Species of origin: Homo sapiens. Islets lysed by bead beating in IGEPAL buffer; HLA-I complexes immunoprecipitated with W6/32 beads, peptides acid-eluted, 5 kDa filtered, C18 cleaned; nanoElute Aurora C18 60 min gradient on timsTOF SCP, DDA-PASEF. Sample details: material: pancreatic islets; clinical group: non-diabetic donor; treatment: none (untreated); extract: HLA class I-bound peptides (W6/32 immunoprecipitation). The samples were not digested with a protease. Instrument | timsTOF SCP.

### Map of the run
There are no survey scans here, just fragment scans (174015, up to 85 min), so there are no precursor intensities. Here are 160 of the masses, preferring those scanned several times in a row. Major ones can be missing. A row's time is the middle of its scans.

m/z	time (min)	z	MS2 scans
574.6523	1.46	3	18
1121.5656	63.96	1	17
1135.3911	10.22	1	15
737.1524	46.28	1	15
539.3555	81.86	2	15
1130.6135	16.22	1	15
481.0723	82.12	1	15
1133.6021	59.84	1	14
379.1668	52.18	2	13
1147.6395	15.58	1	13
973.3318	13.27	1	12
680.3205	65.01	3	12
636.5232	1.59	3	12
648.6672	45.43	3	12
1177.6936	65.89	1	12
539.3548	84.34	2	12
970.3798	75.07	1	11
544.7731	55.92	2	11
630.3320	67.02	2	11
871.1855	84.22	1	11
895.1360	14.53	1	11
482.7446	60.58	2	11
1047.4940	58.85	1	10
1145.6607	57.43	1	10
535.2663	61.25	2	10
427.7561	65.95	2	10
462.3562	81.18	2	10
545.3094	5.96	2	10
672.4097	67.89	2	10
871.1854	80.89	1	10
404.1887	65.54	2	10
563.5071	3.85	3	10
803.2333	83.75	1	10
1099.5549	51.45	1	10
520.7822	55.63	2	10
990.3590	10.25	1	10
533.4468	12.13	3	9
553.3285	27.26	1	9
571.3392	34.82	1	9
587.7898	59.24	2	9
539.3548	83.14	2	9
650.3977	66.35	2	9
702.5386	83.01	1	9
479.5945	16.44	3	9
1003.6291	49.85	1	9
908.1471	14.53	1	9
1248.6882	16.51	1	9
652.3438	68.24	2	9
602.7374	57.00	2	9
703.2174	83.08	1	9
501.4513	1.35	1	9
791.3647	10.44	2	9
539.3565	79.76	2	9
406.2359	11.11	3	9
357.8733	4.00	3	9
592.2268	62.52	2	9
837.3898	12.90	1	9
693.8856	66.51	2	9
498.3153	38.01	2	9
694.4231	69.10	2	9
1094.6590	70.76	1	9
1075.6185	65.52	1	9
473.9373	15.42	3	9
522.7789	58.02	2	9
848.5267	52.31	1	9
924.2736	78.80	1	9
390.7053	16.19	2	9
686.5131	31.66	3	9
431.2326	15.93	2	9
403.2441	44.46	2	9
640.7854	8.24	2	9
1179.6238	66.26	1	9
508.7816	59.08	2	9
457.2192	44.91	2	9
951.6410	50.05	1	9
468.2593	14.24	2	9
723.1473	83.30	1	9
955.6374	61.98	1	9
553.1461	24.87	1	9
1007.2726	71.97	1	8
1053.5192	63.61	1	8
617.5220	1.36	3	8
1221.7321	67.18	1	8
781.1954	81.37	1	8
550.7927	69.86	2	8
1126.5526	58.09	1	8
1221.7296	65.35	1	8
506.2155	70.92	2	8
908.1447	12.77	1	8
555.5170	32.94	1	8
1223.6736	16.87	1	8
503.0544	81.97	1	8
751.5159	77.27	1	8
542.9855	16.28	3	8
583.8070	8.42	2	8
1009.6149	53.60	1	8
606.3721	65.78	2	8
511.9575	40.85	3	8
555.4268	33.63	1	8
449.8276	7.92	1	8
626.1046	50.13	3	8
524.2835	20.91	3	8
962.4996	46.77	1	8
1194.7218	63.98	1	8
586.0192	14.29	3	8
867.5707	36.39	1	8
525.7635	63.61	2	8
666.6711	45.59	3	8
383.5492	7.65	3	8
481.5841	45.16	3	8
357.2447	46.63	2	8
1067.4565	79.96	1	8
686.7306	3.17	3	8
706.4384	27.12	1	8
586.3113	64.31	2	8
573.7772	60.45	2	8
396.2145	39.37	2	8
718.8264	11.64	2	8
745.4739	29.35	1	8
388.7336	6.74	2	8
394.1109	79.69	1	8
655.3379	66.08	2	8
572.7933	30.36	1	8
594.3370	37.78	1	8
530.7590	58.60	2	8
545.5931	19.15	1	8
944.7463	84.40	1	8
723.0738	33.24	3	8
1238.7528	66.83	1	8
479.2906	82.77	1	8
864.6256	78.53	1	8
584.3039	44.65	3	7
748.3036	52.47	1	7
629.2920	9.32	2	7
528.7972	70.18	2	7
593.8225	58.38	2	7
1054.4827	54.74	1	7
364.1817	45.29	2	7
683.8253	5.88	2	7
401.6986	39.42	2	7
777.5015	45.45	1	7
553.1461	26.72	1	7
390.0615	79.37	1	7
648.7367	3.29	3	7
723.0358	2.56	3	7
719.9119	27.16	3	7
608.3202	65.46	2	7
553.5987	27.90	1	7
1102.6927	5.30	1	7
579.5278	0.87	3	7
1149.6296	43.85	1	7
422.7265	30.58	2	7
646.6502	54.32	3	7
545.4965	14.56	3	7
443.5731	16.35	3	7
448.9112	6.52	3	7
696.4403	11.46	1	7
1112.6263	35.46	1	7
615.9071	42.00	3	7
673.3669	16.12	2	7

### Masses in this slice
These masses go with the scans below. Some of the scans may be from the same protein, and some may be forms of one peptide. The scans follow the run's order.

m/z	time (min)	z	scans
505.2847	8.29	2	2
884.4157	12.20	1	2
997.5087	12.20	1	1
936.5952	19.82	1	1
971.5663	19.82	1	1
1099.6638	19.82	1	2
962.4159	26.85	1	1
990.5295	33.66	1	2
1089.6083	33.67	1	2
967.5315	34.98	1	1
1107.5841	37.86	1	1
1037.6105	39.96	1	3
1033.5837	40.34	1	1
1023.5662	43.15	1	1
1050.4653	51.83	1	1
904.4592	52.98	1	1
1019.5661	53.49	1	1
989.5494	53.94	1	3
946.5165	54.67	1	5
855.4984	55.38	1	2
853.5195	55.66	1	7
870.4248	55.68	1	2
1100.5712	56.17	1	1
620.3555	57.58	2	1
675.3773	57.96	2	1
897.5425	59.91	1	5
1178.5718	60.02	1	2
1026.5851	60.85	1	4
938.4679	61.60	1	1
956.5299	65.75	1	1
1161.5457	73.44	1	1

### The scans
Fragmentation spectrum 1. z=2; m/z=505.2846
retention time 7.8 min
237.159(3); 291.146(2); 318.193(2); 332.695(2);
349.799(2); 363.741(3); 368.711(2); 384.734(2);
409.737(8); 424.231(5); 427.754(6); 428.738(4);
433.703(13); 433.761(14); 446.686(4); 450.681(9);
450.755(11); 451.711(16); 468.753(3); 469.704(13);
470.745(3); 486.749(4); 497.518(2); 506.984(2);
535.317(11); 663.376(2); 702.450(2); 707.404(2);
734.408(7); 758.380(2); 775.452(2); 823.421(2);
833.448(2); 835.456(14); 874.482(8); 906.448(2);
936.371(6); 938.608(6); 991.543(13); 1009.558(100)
Top hit: unassigned

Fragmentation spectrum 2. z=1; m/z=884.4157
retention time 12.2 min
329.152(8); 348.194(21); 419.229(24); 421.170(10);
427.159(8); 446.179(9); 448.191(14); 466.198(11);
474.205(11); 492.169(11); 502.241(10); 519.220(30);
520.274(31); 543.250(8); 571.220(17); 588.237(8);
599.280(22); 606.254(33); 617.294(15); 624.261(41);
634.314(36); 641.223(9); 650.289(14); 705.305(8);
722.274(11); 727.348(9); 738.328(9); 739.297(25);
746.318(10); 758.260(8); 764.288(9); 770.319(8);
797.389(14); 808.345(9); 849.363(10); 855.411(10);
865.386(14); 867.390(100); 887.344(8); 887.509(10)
Top hit: SYNTASNK, probability 0.99
Fragment annotation: 348.19 -> y3, 419.23 -> y4, 448.19 -> b4-H2O, 466.20 -> b4, 519.22 -> b5-H2O, 520.27 -> y5, 606.25 -> b6-H2O, 617.29 -> y6-NH3, 624.26 -> b6, 634.31 -> y6, 738.33 -> b7, 797.39 -> y7, 867.39 -> precursor-NH3

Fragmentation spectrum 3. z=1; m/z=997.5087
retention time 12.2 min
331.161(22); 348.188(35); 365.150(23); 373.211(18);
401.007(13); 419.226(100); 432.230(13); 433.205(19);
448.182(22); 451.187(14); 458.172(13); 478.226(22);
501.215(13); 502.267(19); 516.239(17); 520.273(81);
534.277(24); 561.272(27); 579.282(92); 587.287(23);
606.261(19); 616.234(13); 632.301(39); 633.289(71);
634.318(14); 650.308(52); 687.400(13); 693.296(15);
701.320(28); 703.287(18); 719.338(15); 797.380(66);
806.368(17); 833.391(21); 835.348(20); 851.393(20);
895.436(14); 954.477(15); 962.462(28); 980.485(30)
Against scan 2, this peptide measures about 113.09 Da heavier. Recurring here: scan 2's y3, y4, y5, y6 and y7. Moved by the same mass: scan 2's b4 to 579.28 (b5 here).
Top hit: LSYNTASNK, probability 0.99
Fragment annotation: 348.19 -> y3, 365.15 -> internal-SYN, 419.23 -> y4, 478.23 -> b4, 502.27 -> y5-H2O, 520.27 -> y5, 561.27 -> b5-H2O, 579.28 -> b5, 632.30 -> b6-H2O, 633.29 -> b6-NH3, 634.32 -> y6, 650.31 -> b6, 719.34 -> b7-H2O, 797.38 -> y7, 833.39 -> b8-H2O, 851.39 -> b8, 980.49 -> precursor-NH3

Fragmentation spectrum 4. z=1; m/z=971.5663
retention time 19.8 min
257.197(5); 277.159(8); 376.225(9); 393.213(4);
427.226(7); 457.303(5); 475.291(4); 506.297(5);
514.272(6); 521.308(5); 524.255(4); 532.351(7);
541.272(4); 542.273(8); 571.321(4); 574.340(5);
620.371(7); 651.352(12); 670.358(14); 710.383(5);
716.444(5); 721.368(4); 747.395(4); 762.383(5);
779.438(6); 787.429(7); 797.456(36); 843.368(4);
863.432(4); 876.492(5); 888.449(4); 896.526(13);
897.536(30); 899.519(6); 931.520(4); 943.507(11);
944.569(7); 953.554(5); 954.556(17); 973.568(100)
Top hit: YLYTKKVG, probability 0.95
Fragment annotation: 277.16 -> b2, 393.21 -> internal-YTK, 506.30 -> internal-LYTK, 521.31 -> internal-YTKK, 532.35 -> y5, 541.27 -> b4, 651.35 -> b5-H2O, 779.44 -> b6-H2O, 797.46 -> b6, 896.53 -> b7, 953.55 -> precursor-H2O, 954.56 -> precursor-NH3

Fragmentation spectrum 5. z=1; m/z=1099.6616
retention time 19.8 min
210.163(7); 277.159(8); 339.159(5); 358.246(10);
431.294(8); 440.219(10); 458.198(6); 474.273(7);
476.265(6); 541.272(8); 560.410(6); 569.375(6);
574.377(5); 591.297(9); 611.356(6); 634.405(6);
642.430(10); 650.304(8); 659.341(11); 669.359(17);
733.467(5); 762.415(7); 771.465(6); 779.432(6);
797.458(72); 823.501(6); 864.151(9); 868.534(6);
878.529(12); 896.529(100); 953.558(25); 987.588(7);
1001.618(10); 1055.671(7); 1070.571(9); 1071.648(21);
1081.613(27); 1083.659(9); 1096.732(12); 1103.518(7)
Compared with scan 4, the neutral mass is about 128.10 Da heavier. The peaks in common include scan 4's b2, b4, b6 and b7.
Top hit: YLYTKKVGK, probability 0.99
Fragment annotation: 277.16 -> b2, 358.25 -> internal-TKK, 431.29 -> y4, 440.22 -> b3, 541.27 -> b4, 642.43 -> y6-H2O, 669.36 -> b5, 779.43 -> b6-H2O, 797.46 -> b6, 823.50 -> y7, 868.53 -> a7, 878.53 -> b7-H2O, 896.53 -> b7, 953.56 -> b8, 1081.61 -> precursor-H2O

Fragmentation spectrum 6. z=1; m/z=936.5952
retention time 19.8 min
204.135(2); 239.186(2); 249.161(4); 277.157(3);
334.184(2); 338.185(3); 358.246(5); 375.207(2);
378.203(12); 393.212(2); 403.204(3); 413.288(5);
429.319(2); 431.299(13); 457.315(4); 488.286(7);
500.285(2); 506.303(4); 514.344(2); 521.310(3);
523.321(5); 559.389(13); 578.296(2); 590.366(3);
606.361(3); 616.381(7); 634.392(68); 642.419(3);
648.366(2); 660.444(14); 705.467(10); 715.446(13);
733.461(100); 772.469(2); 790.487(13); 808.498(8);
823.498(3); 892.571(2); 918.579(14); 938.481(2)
Against scan 5, the neutral mass is about 163.07 Da lighter. The peaks in common include that scan's y4 and y7. Shifted by that mass: that scan's b3 to 277.16 (b2 here), b4 to 378.20 (b3 here), b5 to 506.30 (b4 here), b6 to 634.39 (b5 here), b7 to 733.46 (b6 here).
Top hit: LYTKKVGK, probability 0.99
Fragment annotation: 204.14 -> y2, 249.16 -> a2, 277.16 -> b2, 358.25 -> internal-TKK, 375.21 -> internal-YTK-H2O, 378.20 -> b3, 393.21 -> internal-YTK, 413.29 -> y4-H2O, 431.30 -> y4, 457.32 -> internal-TKKV, 488.29 -> b4-H2O, 506.30 -> b4, 521.31 -> internal-YTKK, 559.39 -> y5, 616.38 -> b5-H2O, 634.39 -> b5, 642.42 -> y6-H2O, 660.44 -> y6, 705.47 -> a6, 715.45 -> b6-H2O, 733.46 -> b6, 772.47 -> b7-H2O, 790.49 -> b7, 823.50 -> y7, 918.58 -> precursor-H2O

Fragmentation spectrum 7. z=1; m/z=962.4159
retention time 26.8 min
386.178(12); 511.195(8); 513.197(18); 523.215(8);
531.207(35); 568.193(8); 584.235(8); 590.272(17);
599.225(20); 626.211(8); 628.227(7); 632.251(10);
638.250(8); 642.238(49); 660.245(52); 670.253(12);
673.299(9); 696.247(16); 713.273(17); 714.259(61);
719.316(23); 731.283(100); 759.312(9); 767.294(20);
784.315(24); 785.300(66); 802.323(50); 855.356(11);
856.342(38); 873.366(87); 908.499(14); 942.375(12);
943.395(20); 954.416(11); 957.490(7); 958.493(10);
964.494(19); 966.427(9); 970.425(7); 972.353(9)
Top hit: NEEGTEAAAA, probability 0.99
Fragment annotation: 513.20 -> b5-H2O, 531.21 -> b5, 590.27 -> y7, 632.25 -> a6, 642.24 -> b6-H2O, 660.25 -> b6, 713.27 -> b7-H2O, 714.26 -> b7-NH3, 719.32 -> y8, 731.28 -> b7, 784.32 -> b8-H2O, 785.30 -> b8-NH3, 802.32 -> b8, 855.36 -> b9-H2O, 856.34 -> b9-NH3, 873.37 -> b9

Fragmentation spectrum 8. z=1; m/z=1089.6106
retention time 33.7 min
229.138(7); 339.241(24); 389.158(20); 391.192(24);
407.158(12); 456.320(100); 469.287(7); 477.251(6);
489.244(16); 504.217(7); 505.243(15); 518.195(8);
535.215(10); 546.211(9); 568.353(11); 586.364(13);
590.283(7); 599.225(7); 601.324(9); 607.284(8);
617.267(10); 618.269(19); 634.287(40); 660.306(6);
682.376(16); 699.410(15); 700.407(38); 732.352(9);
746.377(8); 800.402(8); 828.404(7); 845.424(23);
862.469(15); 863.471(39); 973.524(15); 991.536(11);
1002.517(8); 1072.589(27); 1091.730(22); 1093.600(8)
Top hit: VQYNEPLKV, probability 0.99
Fragment annotation: 339.24 -> internal-PLK, 407.16 -> internal-YNE, 456.32 -> y4, 477.25 -> a4, 504.22 -> internal-YNEP, 505.24 -> b4, 535.22 -> internal-QYNE, 617.27 -> b5-NH3, 634.29 -> b5, 682.38 -> y6-NH3, 699.41 -> y6, 862.47 -> y7

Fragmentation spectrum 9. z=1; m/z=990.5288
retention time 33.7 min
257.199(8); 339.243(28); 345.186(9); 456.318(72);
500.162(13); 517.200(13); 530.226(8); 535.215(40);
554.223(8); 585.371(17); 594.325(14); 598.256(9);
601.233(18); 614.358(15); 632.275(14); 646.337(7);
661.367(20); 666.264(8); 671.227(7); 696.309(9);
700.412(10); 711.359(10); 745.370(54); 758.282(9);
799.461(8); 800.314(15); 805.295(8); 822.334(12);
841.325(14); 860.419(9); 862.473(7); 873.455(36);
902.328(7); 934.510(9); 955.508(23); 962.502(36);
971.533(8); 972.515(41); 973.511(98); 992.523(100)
Against scan 8, this peptide measures about 99.08 Da lighter. The peaks in common include that scan's y4 and y7. Shifted by that mass: scan 8's b5 to 535.22 (b4 here).
Top hit: QYNEPLKV, probability 0.99
Fragment annotation: 339.24 -> internal-PLK, 456.32 -> y4, 517.20 -> b4-H2O, 535.22 -> b4, 585.37 -> y5, 632.28 -> b5, 745.37 -> b6, 862.47 -> y7, 873.46 -> b7, 972.52 -> precursor-H2O, 973.51 -> precursor-NH3

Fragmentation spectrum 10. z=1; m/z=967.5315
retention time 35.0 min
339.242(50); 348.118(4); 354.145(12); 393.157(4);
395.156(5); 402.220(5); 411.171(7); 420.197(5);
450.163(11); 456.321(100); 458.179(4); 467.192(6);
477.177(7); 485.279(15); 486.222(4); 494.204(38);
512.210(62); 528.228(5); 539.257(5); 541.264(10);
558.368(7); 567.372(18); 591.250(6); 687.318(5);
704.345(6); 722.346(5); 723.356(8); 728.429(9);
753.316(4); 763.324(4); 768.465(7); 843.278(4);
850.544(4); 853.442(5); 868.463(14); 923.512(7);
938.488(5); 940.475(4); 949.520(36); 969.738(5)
Top hit: [Gln->pyro-Glu]-QQNGTPLKV, probability 0.99
Fragment annotation: 339.24 -> internal-PLK, 354.15 -> b3, 393.16 -> b4-H2O, 411.17 -> b4, 456.32 -> y4, 494.20 -> b5-H2O, 512.21 -> b5, 591.25 -> b6-H2O, 704.35 -> b7-H2O, 722.35 -> b7, 728.43 -> y7, 949.52 -> precursor-H2O

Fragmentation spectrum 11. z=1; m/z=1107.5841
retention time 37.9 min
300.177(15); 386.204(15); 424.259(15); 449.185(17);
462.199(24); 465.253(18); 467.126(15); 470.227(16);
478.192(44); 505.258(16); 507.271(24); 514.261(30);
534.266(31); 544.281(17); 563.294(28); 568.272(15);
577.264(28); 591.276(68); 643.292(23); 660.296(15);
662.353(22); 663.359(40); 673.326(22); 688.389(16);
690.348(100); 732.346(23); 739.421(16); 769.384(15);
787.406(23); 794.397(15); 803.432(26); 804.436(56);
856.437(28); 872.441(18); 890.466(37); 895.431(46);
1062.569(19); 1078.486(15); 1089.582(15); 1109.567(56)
Top hit: LVYEGQLSQA, probability 0.99
Fragment annotation: 386.20 -> internal-GQLS, 478.19 -> internal-YEGQ, 505.26 -> b4, 544.28 -> b5-H2O, 662.35 -> a6, 673.33 -> b6-NH3, 690.35 -> b6, 732.35 -> y7, 803.43 -> b7, 872.44 -> b8-H2O, 890.47 -> b8, 895.43 -> y8, 1089.58 -> precursor-H2O

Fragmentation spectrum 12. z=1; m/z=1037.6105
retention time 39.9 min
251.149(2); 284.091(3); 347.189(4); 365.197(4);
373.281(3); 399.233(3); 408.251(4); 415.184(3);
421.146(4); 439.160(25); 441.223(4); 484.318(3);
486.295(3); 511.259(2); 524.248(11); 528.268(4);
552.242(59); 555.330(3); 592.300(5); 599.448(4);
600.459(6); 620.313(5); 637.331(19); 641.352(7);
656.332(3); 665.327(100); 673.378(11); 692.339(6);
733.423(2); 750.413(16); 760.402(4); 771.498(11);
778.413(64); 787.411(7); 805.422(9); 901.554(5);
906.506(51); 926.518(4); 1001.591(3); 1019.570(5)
Top hit: HEGDIILKI, probability 0.99
Fragment annotation: 373.28 -> y3, 415.18 -> internal-EGDI, 421.15 -> b4-H2O, 439.16 -> b4, 524.25 -> a5, 552.24 -> b5, 599.45 -> y5, 637.33 -> a6, 665.33 -> b6, 750.41 -> a7, 760.40 -> b7-H2O, 771.50 -> y7, 778.41 -> b7, 906.51 -> b8

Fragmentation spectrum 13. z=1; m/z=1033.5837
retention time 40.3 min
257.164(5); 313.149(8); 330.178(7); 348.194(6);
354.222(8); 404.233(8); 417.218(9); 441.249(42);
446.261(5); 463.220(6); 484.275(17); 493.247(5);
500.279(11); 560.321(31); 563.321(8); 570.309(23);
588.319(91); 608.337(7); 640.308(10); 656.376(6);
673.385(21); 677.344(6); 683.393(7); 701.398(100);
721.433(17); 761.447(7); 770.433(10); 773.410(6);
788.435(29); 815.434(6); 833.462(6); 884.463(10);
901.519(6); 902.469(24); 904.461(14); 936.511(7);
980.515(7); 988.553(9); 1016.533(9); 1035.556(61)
Top hit: SPQKFLSNL, probability 0.99
Fragment annotation: 257.16 -> internal-QK, 313.15 -> b3, 330.18 -> internal-FLS-H2O, 348.19 -> internal-FLS, 404.23 -> internal-QKF, 441.25 -> b4, 446.26 -> y4, 560.32 -> a5, 570.31 -> b5-H2O, 588.32 -> b5, 683.39 -> b6-H2O, 701.40 -> b6, 721.43 -> y6, 770.43 -> b7-H2O, 788.44 -> b7, 884.46 -> b8-H2O, 902.47 -> b8, 1016.53 -> precursor-NH3

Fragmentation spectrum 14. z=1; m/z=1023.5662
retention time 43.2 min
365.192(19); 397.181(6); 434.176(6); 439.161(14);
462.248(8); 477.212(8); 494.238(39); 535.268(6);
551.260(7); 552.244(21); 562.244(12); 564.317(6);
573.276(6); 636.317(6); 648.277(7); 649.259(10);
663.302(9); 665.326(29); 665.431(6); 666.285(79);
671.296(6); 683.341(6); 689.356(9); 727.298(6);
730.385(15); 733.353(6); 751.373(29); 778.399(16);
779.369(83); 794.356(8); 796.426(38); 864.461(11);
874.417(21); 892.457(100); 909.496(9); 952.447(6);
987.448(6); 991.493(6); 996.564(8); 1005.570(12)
Top hit: NLHEGDIIL, probability 0.99
Fragment annotation: 365.19 -> b3, 439.16 -> internal-HEGD, 477.21 -> b4-NH3, 494.24 -> b4, 551.26 -> b5, 648.28 -> b6-H2O, 649.26 -> b6-NH3, 666.29 -> b6, 751.37 -> a7, 779.37 -> b7, 796.43 -> y7, 864.46 -> a8, 892.46 -> b8, 909.50 -> y8

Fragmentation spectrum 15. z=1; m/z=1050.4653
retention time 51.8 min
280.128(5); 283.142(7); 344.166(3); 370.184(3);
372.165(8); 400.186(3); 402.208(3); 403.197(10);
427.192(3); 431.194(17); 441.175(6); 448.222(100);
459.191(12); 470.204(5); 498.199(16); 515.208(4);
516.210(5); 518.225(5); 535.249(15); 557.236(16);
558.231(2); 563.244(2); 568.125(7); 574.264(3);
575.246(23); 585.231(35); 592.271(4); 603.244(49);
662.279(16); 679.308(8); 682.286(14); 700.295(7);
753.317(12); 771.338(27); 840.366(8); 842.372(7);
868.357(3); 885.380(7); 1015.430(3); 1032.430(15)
Top hit: [Gln->pyro-Glu]-QPYSGSPANF, probability 0.99
Fragment annotation: 280.13 -> y2, 283.14 -> internal-PAN, 344.17 -> a3, 372.17 -> b3, 431.19 -> a4, 448.22 -> y4, 459.19 -> b4, 498.20 -> b5-H2O, 516.21 -> b5, 518.23 -> y5-NH3, 535.25 -> y5, 574.26 -> y6-H2O, 575.25 -> y6-NH3, 585.23 -> b6-H2O, 592.27 -> y6, 603.24 -> b6, 662.28 -> y7-NH3, 679.31 -> y7, 682.29 -> b7-H2O, 700.30 -> b7, 753.32 -> b8-H2O, 771.34 -> b8, 842.37 -> y8, 868.36 -> b9-NH3, 885.38 -> b9, 1032.43 -> precursor-H2O

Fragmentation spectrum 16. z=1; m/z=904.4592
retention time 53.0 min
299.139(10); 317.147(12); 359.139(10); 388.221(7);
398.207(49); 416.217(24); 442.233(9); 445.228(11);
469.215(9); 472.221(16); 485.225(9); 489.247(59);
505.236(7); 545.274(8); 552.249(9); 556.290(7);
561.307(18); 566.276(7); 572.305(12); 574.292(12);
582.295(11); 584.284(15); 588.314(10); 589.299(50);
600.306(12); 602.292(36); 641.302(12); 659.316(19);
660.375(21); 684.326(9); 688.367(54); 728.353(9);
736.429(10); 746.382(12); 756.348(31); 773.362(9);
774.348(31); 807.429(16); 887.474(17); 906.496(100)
Top hit: SAASVWGNL, probability 0.99
Fragment annotation: 299.14 -> b4-H2O, 317.15 -> b4, 388.22 -> a5, 398.21 -> b5-H2O, 416.22 -> b5, 472.22 -> y4-NH3, 489.25 -> y4, 574.29 -> a6, 584.28 -> b6-H2O, 588.31 -> y5, 602.29 -> b6, 641.30 -> b7-H2O, 659.32 -> b7, 746.38 -> y7, 773.36 -> b8

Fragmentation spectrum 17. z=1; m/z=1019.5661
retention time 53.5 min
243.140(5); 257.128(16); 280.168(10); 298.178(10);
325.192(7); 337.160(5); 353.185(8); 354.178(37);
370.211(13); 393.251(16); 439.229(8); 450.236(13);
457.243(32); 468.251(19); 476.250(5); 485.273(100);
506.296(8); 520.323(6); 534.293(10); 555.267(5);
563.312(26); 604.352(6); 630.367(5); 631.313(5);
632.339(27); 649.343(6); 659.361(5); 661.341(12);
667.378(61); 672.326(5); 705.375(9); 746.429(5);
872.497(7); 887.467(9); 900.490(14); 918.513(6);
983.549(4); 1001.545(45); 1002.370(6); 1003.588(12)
Top hit: [Gln->pyro-Glu]-QQIPISLHT, probability 0.95
Fragment annotation: 257.13 -> y2, 280.17 -> internal-PIS-H2O, 298.18 -> internal-PIS, 325.19 -> a3, 353.19 -> b3, 370.21 -> y3, 439.23 -> y4-H2O, 450.24 -> b4, 457.24 -> y4, 563.31 -> b5, 632.34 -> b6-H2O, 667.38 -> y6, 746.43 -> b7-NH3, 872.50 -> a8, 900.49 -> b8, 1001.55 -> precursor-H2O

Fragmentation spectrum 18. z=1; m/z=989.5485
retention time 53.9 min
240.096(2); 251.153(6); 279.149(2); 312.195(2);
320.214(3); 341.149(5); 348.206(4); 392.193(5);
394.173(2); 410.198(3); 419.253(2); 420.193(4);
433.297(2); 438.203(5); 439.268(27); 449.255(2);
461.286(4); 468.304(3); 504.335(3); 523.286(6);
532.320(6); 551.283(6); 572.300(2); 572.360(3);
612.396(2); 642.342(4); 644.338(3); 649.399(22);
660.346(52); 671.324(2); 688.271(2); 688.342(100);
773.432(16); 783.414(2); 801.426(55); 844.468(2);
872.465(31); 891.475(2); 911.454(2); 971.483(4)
Top hit: [Gln->pyro-Glu]-QQTPLHLAV, probability 0.99
Fragment annotation: 240.10 -> b2, 251.15 -> internal-LH, 312.20 -> internal-TPL, 341.15 -> b3, 348.21 -> internal-PLH, 410.20 -> a4, 420.19 -> b4-H2O, 438.20 -> b4, 439.27 -> y4, 449.26 -> internal-TPLH, 461.29 -> internal-PLHL, 523.29 -> a5, 532.32 -> internal-PLHLA, 551.28 -> b5, 649.40 -> y6, 660.35 -> a6, 671.32 -> b6-NH3, 688.34 -> b6, 773.43 -> a7, 783.41 -> b7-H2O, 801.43 -> b7, 844.47 -> a8, 872.47 -> b8

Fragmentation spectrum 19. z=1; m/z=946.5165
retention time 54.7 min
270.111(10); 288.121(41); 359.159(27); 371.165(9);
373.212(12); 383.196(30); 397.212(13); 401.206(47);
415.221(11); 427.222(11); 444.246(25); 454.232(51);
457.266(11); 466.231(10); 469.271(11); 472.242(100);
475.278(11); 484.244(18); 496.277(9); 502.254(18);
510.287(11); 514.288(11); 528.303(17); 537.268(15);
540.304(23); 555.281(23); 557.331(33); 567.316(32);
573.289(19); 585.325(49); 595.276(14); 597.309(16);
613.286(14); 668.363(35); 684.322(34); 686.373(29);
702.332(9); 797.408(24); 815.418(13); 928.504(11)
Top hit: ALSEALTEL, probability 0.99
Fragment annotation: 270.11 -> internal-SEA-H2O, 288.12 -> internal-SEA, 373.21 -> a4, 383.20 -> b4-H2O, 401.21 -> b4, 415.22 -> internal-EALT, 444.25 -> a5, 454.23 -> b5-H2O, 457.27 -> y4-H2O, 472.24 -> b5, 475.28 -> y4, 528.30 -> y5-H2O, 557.33 -> a6, 567.32 -> b6-H2O, 585.33 -> b6, 668.36 -> b7-H2O, 686.37 -> b7, 797.41 -> b8-H2O, 815.42 -> b8, 928.50 -> precursor-H2O

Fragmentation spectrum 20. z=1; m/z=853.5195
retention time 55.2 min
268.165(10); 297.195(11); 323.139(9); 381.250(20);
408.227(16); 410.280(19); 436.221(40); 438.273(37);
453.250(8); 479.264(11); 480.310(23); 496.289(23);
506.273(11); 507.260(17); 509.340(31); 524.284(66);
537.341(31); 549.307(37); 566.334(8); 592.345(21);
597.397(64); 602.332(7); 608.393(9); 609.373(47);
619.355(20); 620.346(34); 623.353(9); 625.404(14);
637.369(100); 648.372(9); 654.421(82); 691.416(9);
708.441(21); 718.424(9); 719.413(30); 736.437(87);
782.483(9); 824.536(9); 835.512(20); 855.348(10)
Top hit: AQGPGLLVV, probability 0.99
Fragment annotation: 268.17 -> internal-PGL, 381.25 -> internal-PGLL, 496.29 -> a6, 506.27 -> b6-H2O, 507.26 -> b6-NH3, 524.28 -> b6, 597.40 -> y6, 609.37 -> a7, 619.36 -> b7-H2O, 620.35 -> b7-NH3, 637.37 -> b7, 654.42 -> y7, 708.44 -> a8, 718.42 -> b8-H2O, 719.41 -> b8-NH3, 736.44 -> b8, 782.48 -> y8, 835.51 -> precursor-H2O

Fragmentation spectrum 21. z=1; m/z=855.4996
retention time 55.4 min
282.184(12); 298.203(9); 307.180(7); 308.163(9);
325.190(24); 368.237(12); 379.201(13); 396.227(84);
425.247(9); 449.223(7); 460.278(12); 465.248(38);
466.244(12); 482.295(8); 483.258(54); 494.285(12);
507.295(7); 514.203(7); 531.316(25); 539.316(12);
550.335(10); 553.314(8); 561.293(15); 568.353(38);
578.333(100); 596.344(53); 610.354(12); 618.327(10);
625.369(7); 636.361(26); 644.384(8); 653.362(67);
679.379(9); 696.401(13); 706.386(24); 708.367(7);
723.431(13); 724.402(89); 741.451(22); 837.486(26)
Top hit: NPIASLGAL, probability 0.99
Fragment annotation: 282.18 -> internal-PIA, 325.19 -> b3, 368.24 -> a4, 379.20 -> b4-NH3, 396.23 -> b4, 460.28 -> y5, 465.25 -> b5-H2O, 466.24 -> b5-H2O iso1, 482.30 -> internal-PIASL, 483.26 -> b5, 531.32 -> y6, 539.32 -> internal-PIASLG, 568.35 -> a6, 578.33 -> b6-H2O, 596.34 -> b6, 625.37 -> a7, 653.36 -> b7, 696.40 -> a8, 706.39 -> b8-H2O, 723.43 -> y8-H2O, 724.40 -> b8, 741.45 -> y8, 837.49 -> precursor-H2O

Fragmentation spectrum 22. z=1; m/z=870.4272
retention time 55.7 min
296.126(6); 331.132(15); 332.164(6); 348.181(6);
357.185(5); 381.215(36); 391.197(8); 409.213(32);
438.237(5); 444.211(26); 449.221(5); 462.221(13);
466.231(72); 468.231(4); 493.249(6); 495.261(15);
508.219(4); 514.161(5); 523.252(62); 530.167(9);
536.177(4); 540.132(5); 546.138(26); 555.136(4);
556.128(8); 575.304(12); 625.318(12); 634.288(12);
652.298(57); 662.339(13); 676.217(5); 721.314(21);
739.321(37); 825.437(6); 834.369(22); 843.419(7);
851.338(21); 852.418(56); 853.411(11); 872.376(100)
Top hit: [Gln->pyro-Glu]-QPSLGGESL, probability 0.99
Fragment annotation: 296.13 -> b3, 331.13 -> internal-GGES, 348.18 -> y3, 381.22 -> a4, 391.20 -> b4-H2O, 409.21 -> b4, 438.24 -> a5, 444.21 -> y5-H2O, 462.22 -> y5, 466.23 -> b5, 495.26 -> a6, 523.25 -> b6, 575.30 -> y6, 634.29 -> b7-H2O, 652.30 -> b7, 662.34 -> y7, 721.31 -> b8-H2O, 739.32 -> b8, 852.42 -> precursor-H2O, 853.41 -> precursor-NH3

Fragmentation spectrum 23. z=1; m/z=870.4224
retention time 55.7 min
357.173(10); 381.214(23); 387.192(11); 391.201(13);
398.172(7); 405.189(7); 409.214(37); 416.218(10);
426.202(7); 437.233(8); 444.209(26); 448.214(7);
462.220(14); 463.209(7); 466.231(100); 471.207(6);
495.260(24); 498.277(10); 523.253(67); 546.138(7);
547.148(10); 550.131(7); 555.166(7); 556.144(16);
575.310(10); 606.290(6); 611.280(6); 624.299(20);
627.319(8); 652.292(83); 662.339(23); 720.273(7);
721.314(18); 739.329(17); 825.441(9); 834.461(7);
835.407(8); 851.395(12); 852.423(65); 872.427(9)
Same precursor as scan 22 and at about the same time. Shared peaks include that scan's b4, b5, b6, b7, b8, y5, y6 and y7.
Top hit: [Gln->pyro-Glu]-QPSLGGESL, probability 0.99
Fragment annotation: 357.17 -> internal-LGGE, 381.21 -> a4, 387.19 -> y4-H2O, 391.20 -> b4-H2O, 409.21 -> b4, 444.21 -> y5-H2O, 448.21 -> b5-H2O, 462.22 -> y5, 466.23 -> b5, 495.26 -> a6, 523.25 -> b6, 575.31 -> y6, 624.30 -> a7, 652.29 -> b7, 662.34 -> y7, 721.31 -> b8-H2O, 739.33 -> b8, 852.42 -> precursor-H2O

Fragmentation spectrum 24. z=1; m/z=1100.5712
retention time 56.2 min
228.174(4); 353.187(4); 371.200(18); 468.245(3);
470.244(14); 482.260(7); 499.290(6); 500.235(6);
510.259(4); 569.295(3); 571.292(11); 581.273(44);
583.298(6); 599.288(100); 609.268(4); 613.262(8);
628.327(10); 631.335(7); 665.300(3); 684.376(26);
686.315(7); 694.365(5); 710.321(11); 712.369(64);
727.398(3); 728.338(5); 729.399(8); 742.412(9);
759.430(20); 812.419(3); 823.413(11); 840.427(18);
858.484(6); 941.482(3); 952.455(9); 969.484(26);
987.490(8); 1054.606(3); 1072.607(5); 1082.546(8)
Top hit: [Gln->pyro-Glu]-QMVKELQEI, probability 0.99
Fragment annotation: 228.17 -> internal-VK, 470.24 -> b4, 499.29 -> internal-KELQ, 500.24 -> internal-ELQE, 571.29 -> a5, 581.27 -> b5-H2O, 599.29 -> b5, 631.34 -> y5, 684.38 -> a6, 694.37 -> b6-H2O, 712.37 -> b6, 742.41 -> y6-NH3, 759.43 -> y6, 823.41 -> b7-NH3, 840.43 -> b7, 858.48 -> y7, 941.48 -> a8, 952.46 -> b8-NH3, 969.48 -> b8, 1082.55 -> precursor-H2O

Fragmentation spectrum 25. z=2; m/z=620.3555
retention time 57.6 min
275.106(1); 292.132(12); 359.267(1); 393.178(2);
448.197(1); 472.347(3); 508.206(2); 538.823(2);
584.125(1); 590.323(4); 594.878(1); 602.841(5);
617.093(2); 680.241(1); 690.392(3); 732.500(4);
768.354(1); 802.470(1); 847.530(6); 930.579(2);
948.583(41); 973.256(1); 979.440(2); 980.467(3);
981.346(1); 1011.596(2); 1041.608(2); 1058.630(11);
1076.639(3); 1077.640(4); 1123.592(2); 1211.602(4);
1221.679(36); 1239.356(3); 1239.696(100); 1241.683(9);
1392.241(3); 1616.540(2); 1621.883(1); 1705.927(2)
Top hit: YQTDFILVLK, probability 0.99
Fragment annotation: 275.11 -> b2-NH3, 292.13 -> b2, 359.27 -> y3, 393.18 -> b3, 472.35 -> y4, 508.21 -> b4, 538.82 -> y9++, 732.50 -> y6, 768.35 -> b6, 847.53 -> y7, 930.58 -> y8-H2O, 948.58 -> y8, 1058.63 -> y9-H2O, 1076.64 -> y9, 1239.70 -> precursor

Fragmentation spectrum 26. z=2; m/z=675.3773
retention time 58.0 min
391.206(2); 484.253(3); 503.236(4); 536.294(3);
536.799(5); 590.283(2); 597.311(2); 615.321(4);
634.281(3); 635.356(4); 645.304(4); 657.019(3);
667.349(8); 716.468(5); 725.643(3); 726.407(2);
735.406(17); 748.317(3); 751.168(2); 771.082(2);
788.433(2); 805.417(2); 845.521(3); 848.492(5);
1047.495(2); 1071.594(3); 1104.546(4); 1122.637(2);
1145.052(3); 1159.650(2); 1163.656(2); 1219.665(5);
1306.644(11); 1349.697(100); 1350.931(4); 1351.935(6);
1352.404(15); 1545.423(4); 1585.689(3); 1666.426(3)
Top hit: VQYNEPLKVFL, probability 0.90
Fragment annotation: 391.21 -> b3, 536.29 -> b9++, 634.28 -> b5, 716.47 -> y6, 845.52 -> y7, 1071.59 -> b9, 1122.64 -> y9

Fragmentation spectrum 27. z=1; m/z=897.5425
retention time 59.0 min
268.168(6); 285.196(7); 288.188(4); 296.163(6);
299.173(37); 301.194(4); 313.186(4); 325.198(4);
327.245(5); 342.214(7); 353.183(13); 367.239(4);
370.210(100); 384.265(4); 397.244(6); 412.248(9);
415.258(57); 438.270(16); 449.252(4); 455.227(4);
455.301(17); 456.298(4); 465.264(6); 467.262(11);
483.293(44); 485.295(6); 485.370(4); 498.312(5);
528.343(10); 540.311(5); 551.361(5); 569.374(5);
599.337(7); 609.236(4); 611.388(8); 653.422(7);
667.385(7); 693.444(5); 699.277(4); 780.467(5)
Top hit: GLQAIPLSV, probability 0.99
Fragment annotation: 299.17 -> b3, 313.19 -> internal-LQA, 342.21 -> a4, 353.18 -> b4-NH3, 370.21 -> b4, 397.24 -> y4-H2O, 415.26 -> y4, 455.30 -> a5, 456.30 -> a5 iso1, 483.29 -> b5, 528.34 -> y5, 780.47 -> b8

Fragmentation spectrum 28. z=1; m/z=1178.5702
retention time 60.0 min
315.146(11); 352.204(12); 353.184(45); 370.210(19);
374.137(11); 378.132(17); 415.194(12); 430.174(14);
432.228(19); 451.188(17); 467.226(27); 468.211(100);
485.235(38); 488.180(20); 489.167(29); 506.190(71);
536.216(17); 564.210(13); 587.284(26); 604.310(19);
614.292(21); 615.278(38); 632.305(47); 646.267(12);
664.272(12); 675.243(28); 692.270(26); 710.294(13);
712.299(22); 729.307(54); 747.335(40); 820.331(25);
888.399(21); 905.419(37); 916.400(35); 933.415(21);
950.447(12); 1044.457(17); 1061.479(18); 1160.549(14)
Top hit: QLQDFDWQV, probability 0.99
Fragment annotation: 315.15 -> internal-WQ, 370.21 -> b3, 378.13 -> internal-DFD, 430.17 -> internal-DWQ, 432.23 -> y3, 467.23 -> b4-H2O, 468.21 -> b4-NH3, 485.24 -> b4, 506.19 -> internal-QDFD, 564.21 -> internal-DFDW, 604.31 -> a5, 614.29 -> b5-H2O, 615.28 -> b5-NH3, 632.31 -> b5, 747.34 -> b6, 905.42 -> a7, 916.40 -> b7-NH3, 933.42 -> b7, 1044.46 -> b8-NH3, 1061.48 -> b8, 1160.55 -> precursor-H2O

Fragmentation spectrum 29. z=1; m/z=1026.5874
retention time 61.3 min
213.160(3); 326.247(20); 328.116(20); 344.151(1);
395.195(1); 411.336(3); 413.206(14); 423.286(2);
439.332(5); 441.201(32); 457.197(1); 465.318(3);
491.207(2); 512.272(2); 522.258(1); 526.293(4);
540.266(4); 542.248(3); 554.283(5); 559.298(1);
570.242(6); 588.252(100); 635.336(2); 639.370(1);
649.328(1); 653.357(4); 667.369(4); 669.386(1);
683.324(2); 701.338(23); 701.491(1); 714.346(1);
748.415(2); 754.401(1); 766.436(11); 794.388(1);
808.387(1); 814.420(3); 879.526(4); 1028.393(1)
Top hit: VILLPDDIE, probability 0.99
Fragment annotation: 213.16 -> b2, 326.25 -> b3, 328.12 -> internal-PDD, 344.15 -> internal-DDI, 411.34 -> a4, 439.33 -> b4, 441.20 -> internal-LPDD, 491.21 -> y4, 570.24 -> y5-H2O, 588.25 -> y5, 683.32 -> y6-H2O, 701.34 -> y6, 748.42 -> b7-H2O, 766.44 -> b7, 814.42 -> y7, 879.53 -> b8

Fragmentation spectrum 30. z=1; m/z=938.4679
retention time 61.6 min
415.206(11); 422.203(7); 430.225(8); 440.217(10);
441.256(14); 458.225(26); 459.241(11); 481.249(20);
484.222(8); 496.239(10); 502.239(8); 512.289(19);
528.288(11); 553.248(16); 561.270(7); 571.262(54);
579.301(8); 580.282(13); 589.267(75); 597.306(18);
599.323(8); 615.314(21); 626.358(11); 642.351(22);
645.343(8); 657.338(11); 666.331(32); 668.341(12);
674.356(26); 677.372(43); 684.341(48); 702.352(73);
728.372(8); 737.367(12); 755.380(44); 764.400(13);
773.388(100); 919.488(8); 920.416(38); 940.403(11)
Top hit: SSSPVMLAF, probability 0.99
Fragment annotation: 415.21 -> internal-SPVM, 430.23 -> a5, 440.22 -> b5-H2O, 441.26 -> internal-PVML, 458.23 -> b5, 481.25 -> y4, 512.29 -> internal-PVMLA, 561.27 -> a6, 589.27 -> b6, 674.36 -> a7, 677.37 -> y6, 684.34 -> b7-H2O, 702.35 -> b7, 755.38 -> b8-H2O, 764.40 -> y7, 773.39 -> b8

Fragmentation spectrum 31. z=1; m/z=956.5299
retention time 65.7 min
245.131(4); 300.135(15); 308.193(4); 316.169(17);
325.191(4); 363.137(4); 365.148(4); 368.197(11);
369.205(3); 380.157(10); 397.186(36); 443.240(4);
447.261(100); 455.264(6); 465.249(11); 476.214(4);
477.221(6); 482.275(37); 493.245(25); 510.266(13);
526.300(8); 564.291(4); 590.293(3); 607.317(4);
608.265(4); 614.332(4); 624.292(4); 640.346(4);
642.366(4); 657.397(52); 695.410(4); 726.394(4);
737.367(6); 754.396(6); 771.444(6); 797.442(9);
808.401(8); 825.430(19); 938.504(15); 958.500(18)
Top hit: GQNPLPFAL, probability 0.99
Fragment annotation: 245.13 -> internal-PF, 300.14 -> b3, 308.19 -> internal-PLP, 316.17 -> internal-PFA, 325.19 -> internal-NPL, 380.16 -> b4-NH3, 397.19 -> b4, 447.26 -> y4, 455.26 -> internal-PLPF, 482.28 -> a5, 493.25 -> b5-NH3, 510.27 -> b5, 526.30 -> internal-PLPFA, 590.29 -> b6-NH3, 607.32 -> b6, 657.40 -> y6, 726.39 -> a7, 737.37 -> b7-NH3, 754.40 -> b7, 771.44 -> y7, 797.44 -> a8, 808.40 -> b8-NH3, 825.43 -> b8, 938.50 -> precursor-H2O

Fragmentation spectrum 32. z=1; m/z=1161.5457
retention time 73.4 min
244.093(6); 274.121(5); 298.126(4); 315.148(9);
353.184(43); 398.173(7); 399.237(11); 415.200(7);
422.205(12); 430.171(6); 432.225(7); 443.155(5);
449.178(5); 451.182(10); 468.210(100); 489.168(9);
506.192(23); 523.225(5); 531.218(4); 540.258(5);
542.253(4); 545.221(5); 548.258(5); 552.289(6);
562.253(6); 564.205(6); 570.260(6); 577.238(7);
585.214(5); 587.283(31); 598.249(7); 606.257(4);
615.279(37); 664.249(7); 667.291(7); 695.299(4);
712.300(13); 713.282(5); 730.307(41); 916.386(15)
Compared with scan 28, this peptide measures about 17.02 Da lighter. The peaks in common include scan 28's y3. Moved by the same mass: that scan's b3 to 353.18, b4 to 468.21, b5 to 615.28, b6 to 730.31, b7 to 916.39.
Top hit: [Gln->pyro-Glu]-QLQDFDWQV, probability 0.99
Fragment annotation: 244.09 -> internal-QD, 315.15 -> internal-WQ, 353.18 -> b3, 430.17 -> internal-DWQ, 432.23 -> y3, 449.18 -> internal-FDW, 451.18 -> b4-NH3, 468.21 -> b4, 506.19 -> internal-QDFD, 564.21 -> internal-DFDW, 577.24 -> internal-FDWQ, 587.28 -> a5, 598.25 -> b5-NH3, 615.28 -> b5, 712.30 -> b6-H2O, 713.28 -> b6-NH3, 730.31 -> b6, 916.39 -> b7

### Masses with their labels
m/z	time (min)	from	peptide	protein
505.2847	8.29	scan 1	unlabelled	-
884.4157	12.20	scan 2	SYNTASNK	RPL34
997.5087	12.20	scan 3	LSYNTASNK	RPL34
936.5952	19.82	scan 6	LYTKKVGK	RPL34
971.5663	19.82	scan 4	YLYTKKVG	RPL34
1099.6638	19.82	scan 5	YLYTKKVGK	RPL34
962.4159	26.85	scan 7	NEEGTEAAAA	SERPINB1 (or a close relative)
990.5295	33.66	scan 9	QYNEPLKV	PDCD11
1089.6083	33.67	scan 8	VQYNEPLKV	PDCD11
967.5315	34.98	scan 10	[Gln->pyro-Glu]-QQNGTPLKV	PRRC2B
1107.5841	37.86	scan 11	LVYEGQLSQA	PRRC2B
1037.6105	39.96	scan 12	HEGDIILKI	TJP2
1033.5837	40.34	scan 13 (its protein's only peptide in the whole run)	SPQKFLSNL	MCPH1 (rests on one peptide)
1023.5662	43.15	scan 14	NLHEGDIIL	TJP2
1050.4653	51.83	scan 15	[Gln->pyro-Glu]-QPYSGSPANF	SHMT1
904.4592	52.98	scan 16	SAASVWGNL	CELF1
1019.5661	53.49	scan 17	[Gln->pyro-Glu]-QQIPISLHT	PRRC2B
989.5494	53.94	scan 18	[Gln->pyro-Glu]-QQTPLHLAV	NFKBIA
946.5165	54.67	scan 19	ALSEALTEL	SHMT1
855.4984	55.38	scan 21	NPIASLGAL	CELF1
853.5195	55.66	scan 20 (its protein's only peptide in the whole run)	AQGPGLLVV	TMEM25 (rests on one peptide)
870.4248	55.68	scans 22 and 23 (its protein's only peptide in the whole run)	[Gln->pyro-Glu]-QPSLGGESL	ZNF410 (rests on one peptide)
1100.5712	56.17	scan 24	[Gln->pyro-Glu]-QMVKELQEI	NFKBIA
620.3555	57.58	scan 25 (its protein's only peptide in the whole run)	YQTDFILVLK	CASTOR3P (rests on one peptide)
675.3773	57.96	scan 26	VQYNEPLKVFL	PDCD11
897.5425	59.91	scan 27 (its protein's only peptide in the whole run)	GLQAIPLSV	PRPF39 (rests on one peptide)
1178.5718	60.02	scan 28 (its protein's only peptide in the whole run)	QLQDFDWQV	COMMD8 (rests on one peptide)
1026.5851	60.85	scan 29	VILLPDDIE	SERPINB1
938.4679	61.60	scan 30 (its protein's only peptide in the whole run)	SSSPVMLAF	TSNAX (rests on one peptide)
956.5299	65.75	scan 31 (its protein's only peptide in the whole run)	GQNPLPFAL	SMCHD1 (rests on one peptide)
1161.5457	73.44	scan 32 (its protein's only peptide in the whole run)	[Gln->pyro-Glu]-QLQDFDWQV	COMMD8 (rests on one peptide)

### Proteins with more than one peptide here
- Scans 2, 3, 4, 5 and 6: 5 peptides of Large ribosomal subunit protein eL34 (RPL34, P49207). These scans cover residues 11-19 and 32-40 of its 117 residues.
- Scans 7 and 29: 2 peptides of Leukocyte elastase inhibitor (SERPINB1, P30740). These scans cover residues 229-237 and 327-336 of its 379 residues. 1 of the peptides could also come from a close relative.
- Scans 8, 9 and 26: 3 peptides of Protein RRP5 homolog (PDCD11, Q14690). These scans cover residues 1685-1695 of its 1871 residues.
- Scans 10, 11 and 17: 3 peptides of Protein PRRC2B (PRRC2B, Q5JSZ5). These scans cover residues 1459-1467, 1957-1965 and 2051-2060 of its 2229 residues.
- Scans 12 and 14: 2 peptides of Tight junction protein 2 (TJP2, Q9UDY2). These scans cover residues 343-353 of its 1190 residues.
- Scans 15 and 19: 2 peptides of Serine hydroxymethyltransferase, cytosolic (SHMT1, P34896). These scans cover residues 116-125 and 337-345 of its 483 residues.
- Scans 16 and 21: 2 peptides of CUGBP Elav-like family member 1 (CELF1, Q92879). These scans cover residues 209-217 and 310-318 of its 486 residues.
- Scans 18 and 24: 2 peptides of NF-kappa-B inhibitor alpha (NFKBIA, P25963). These scans cover residues 44-52 and 111-119 of its 317 residues.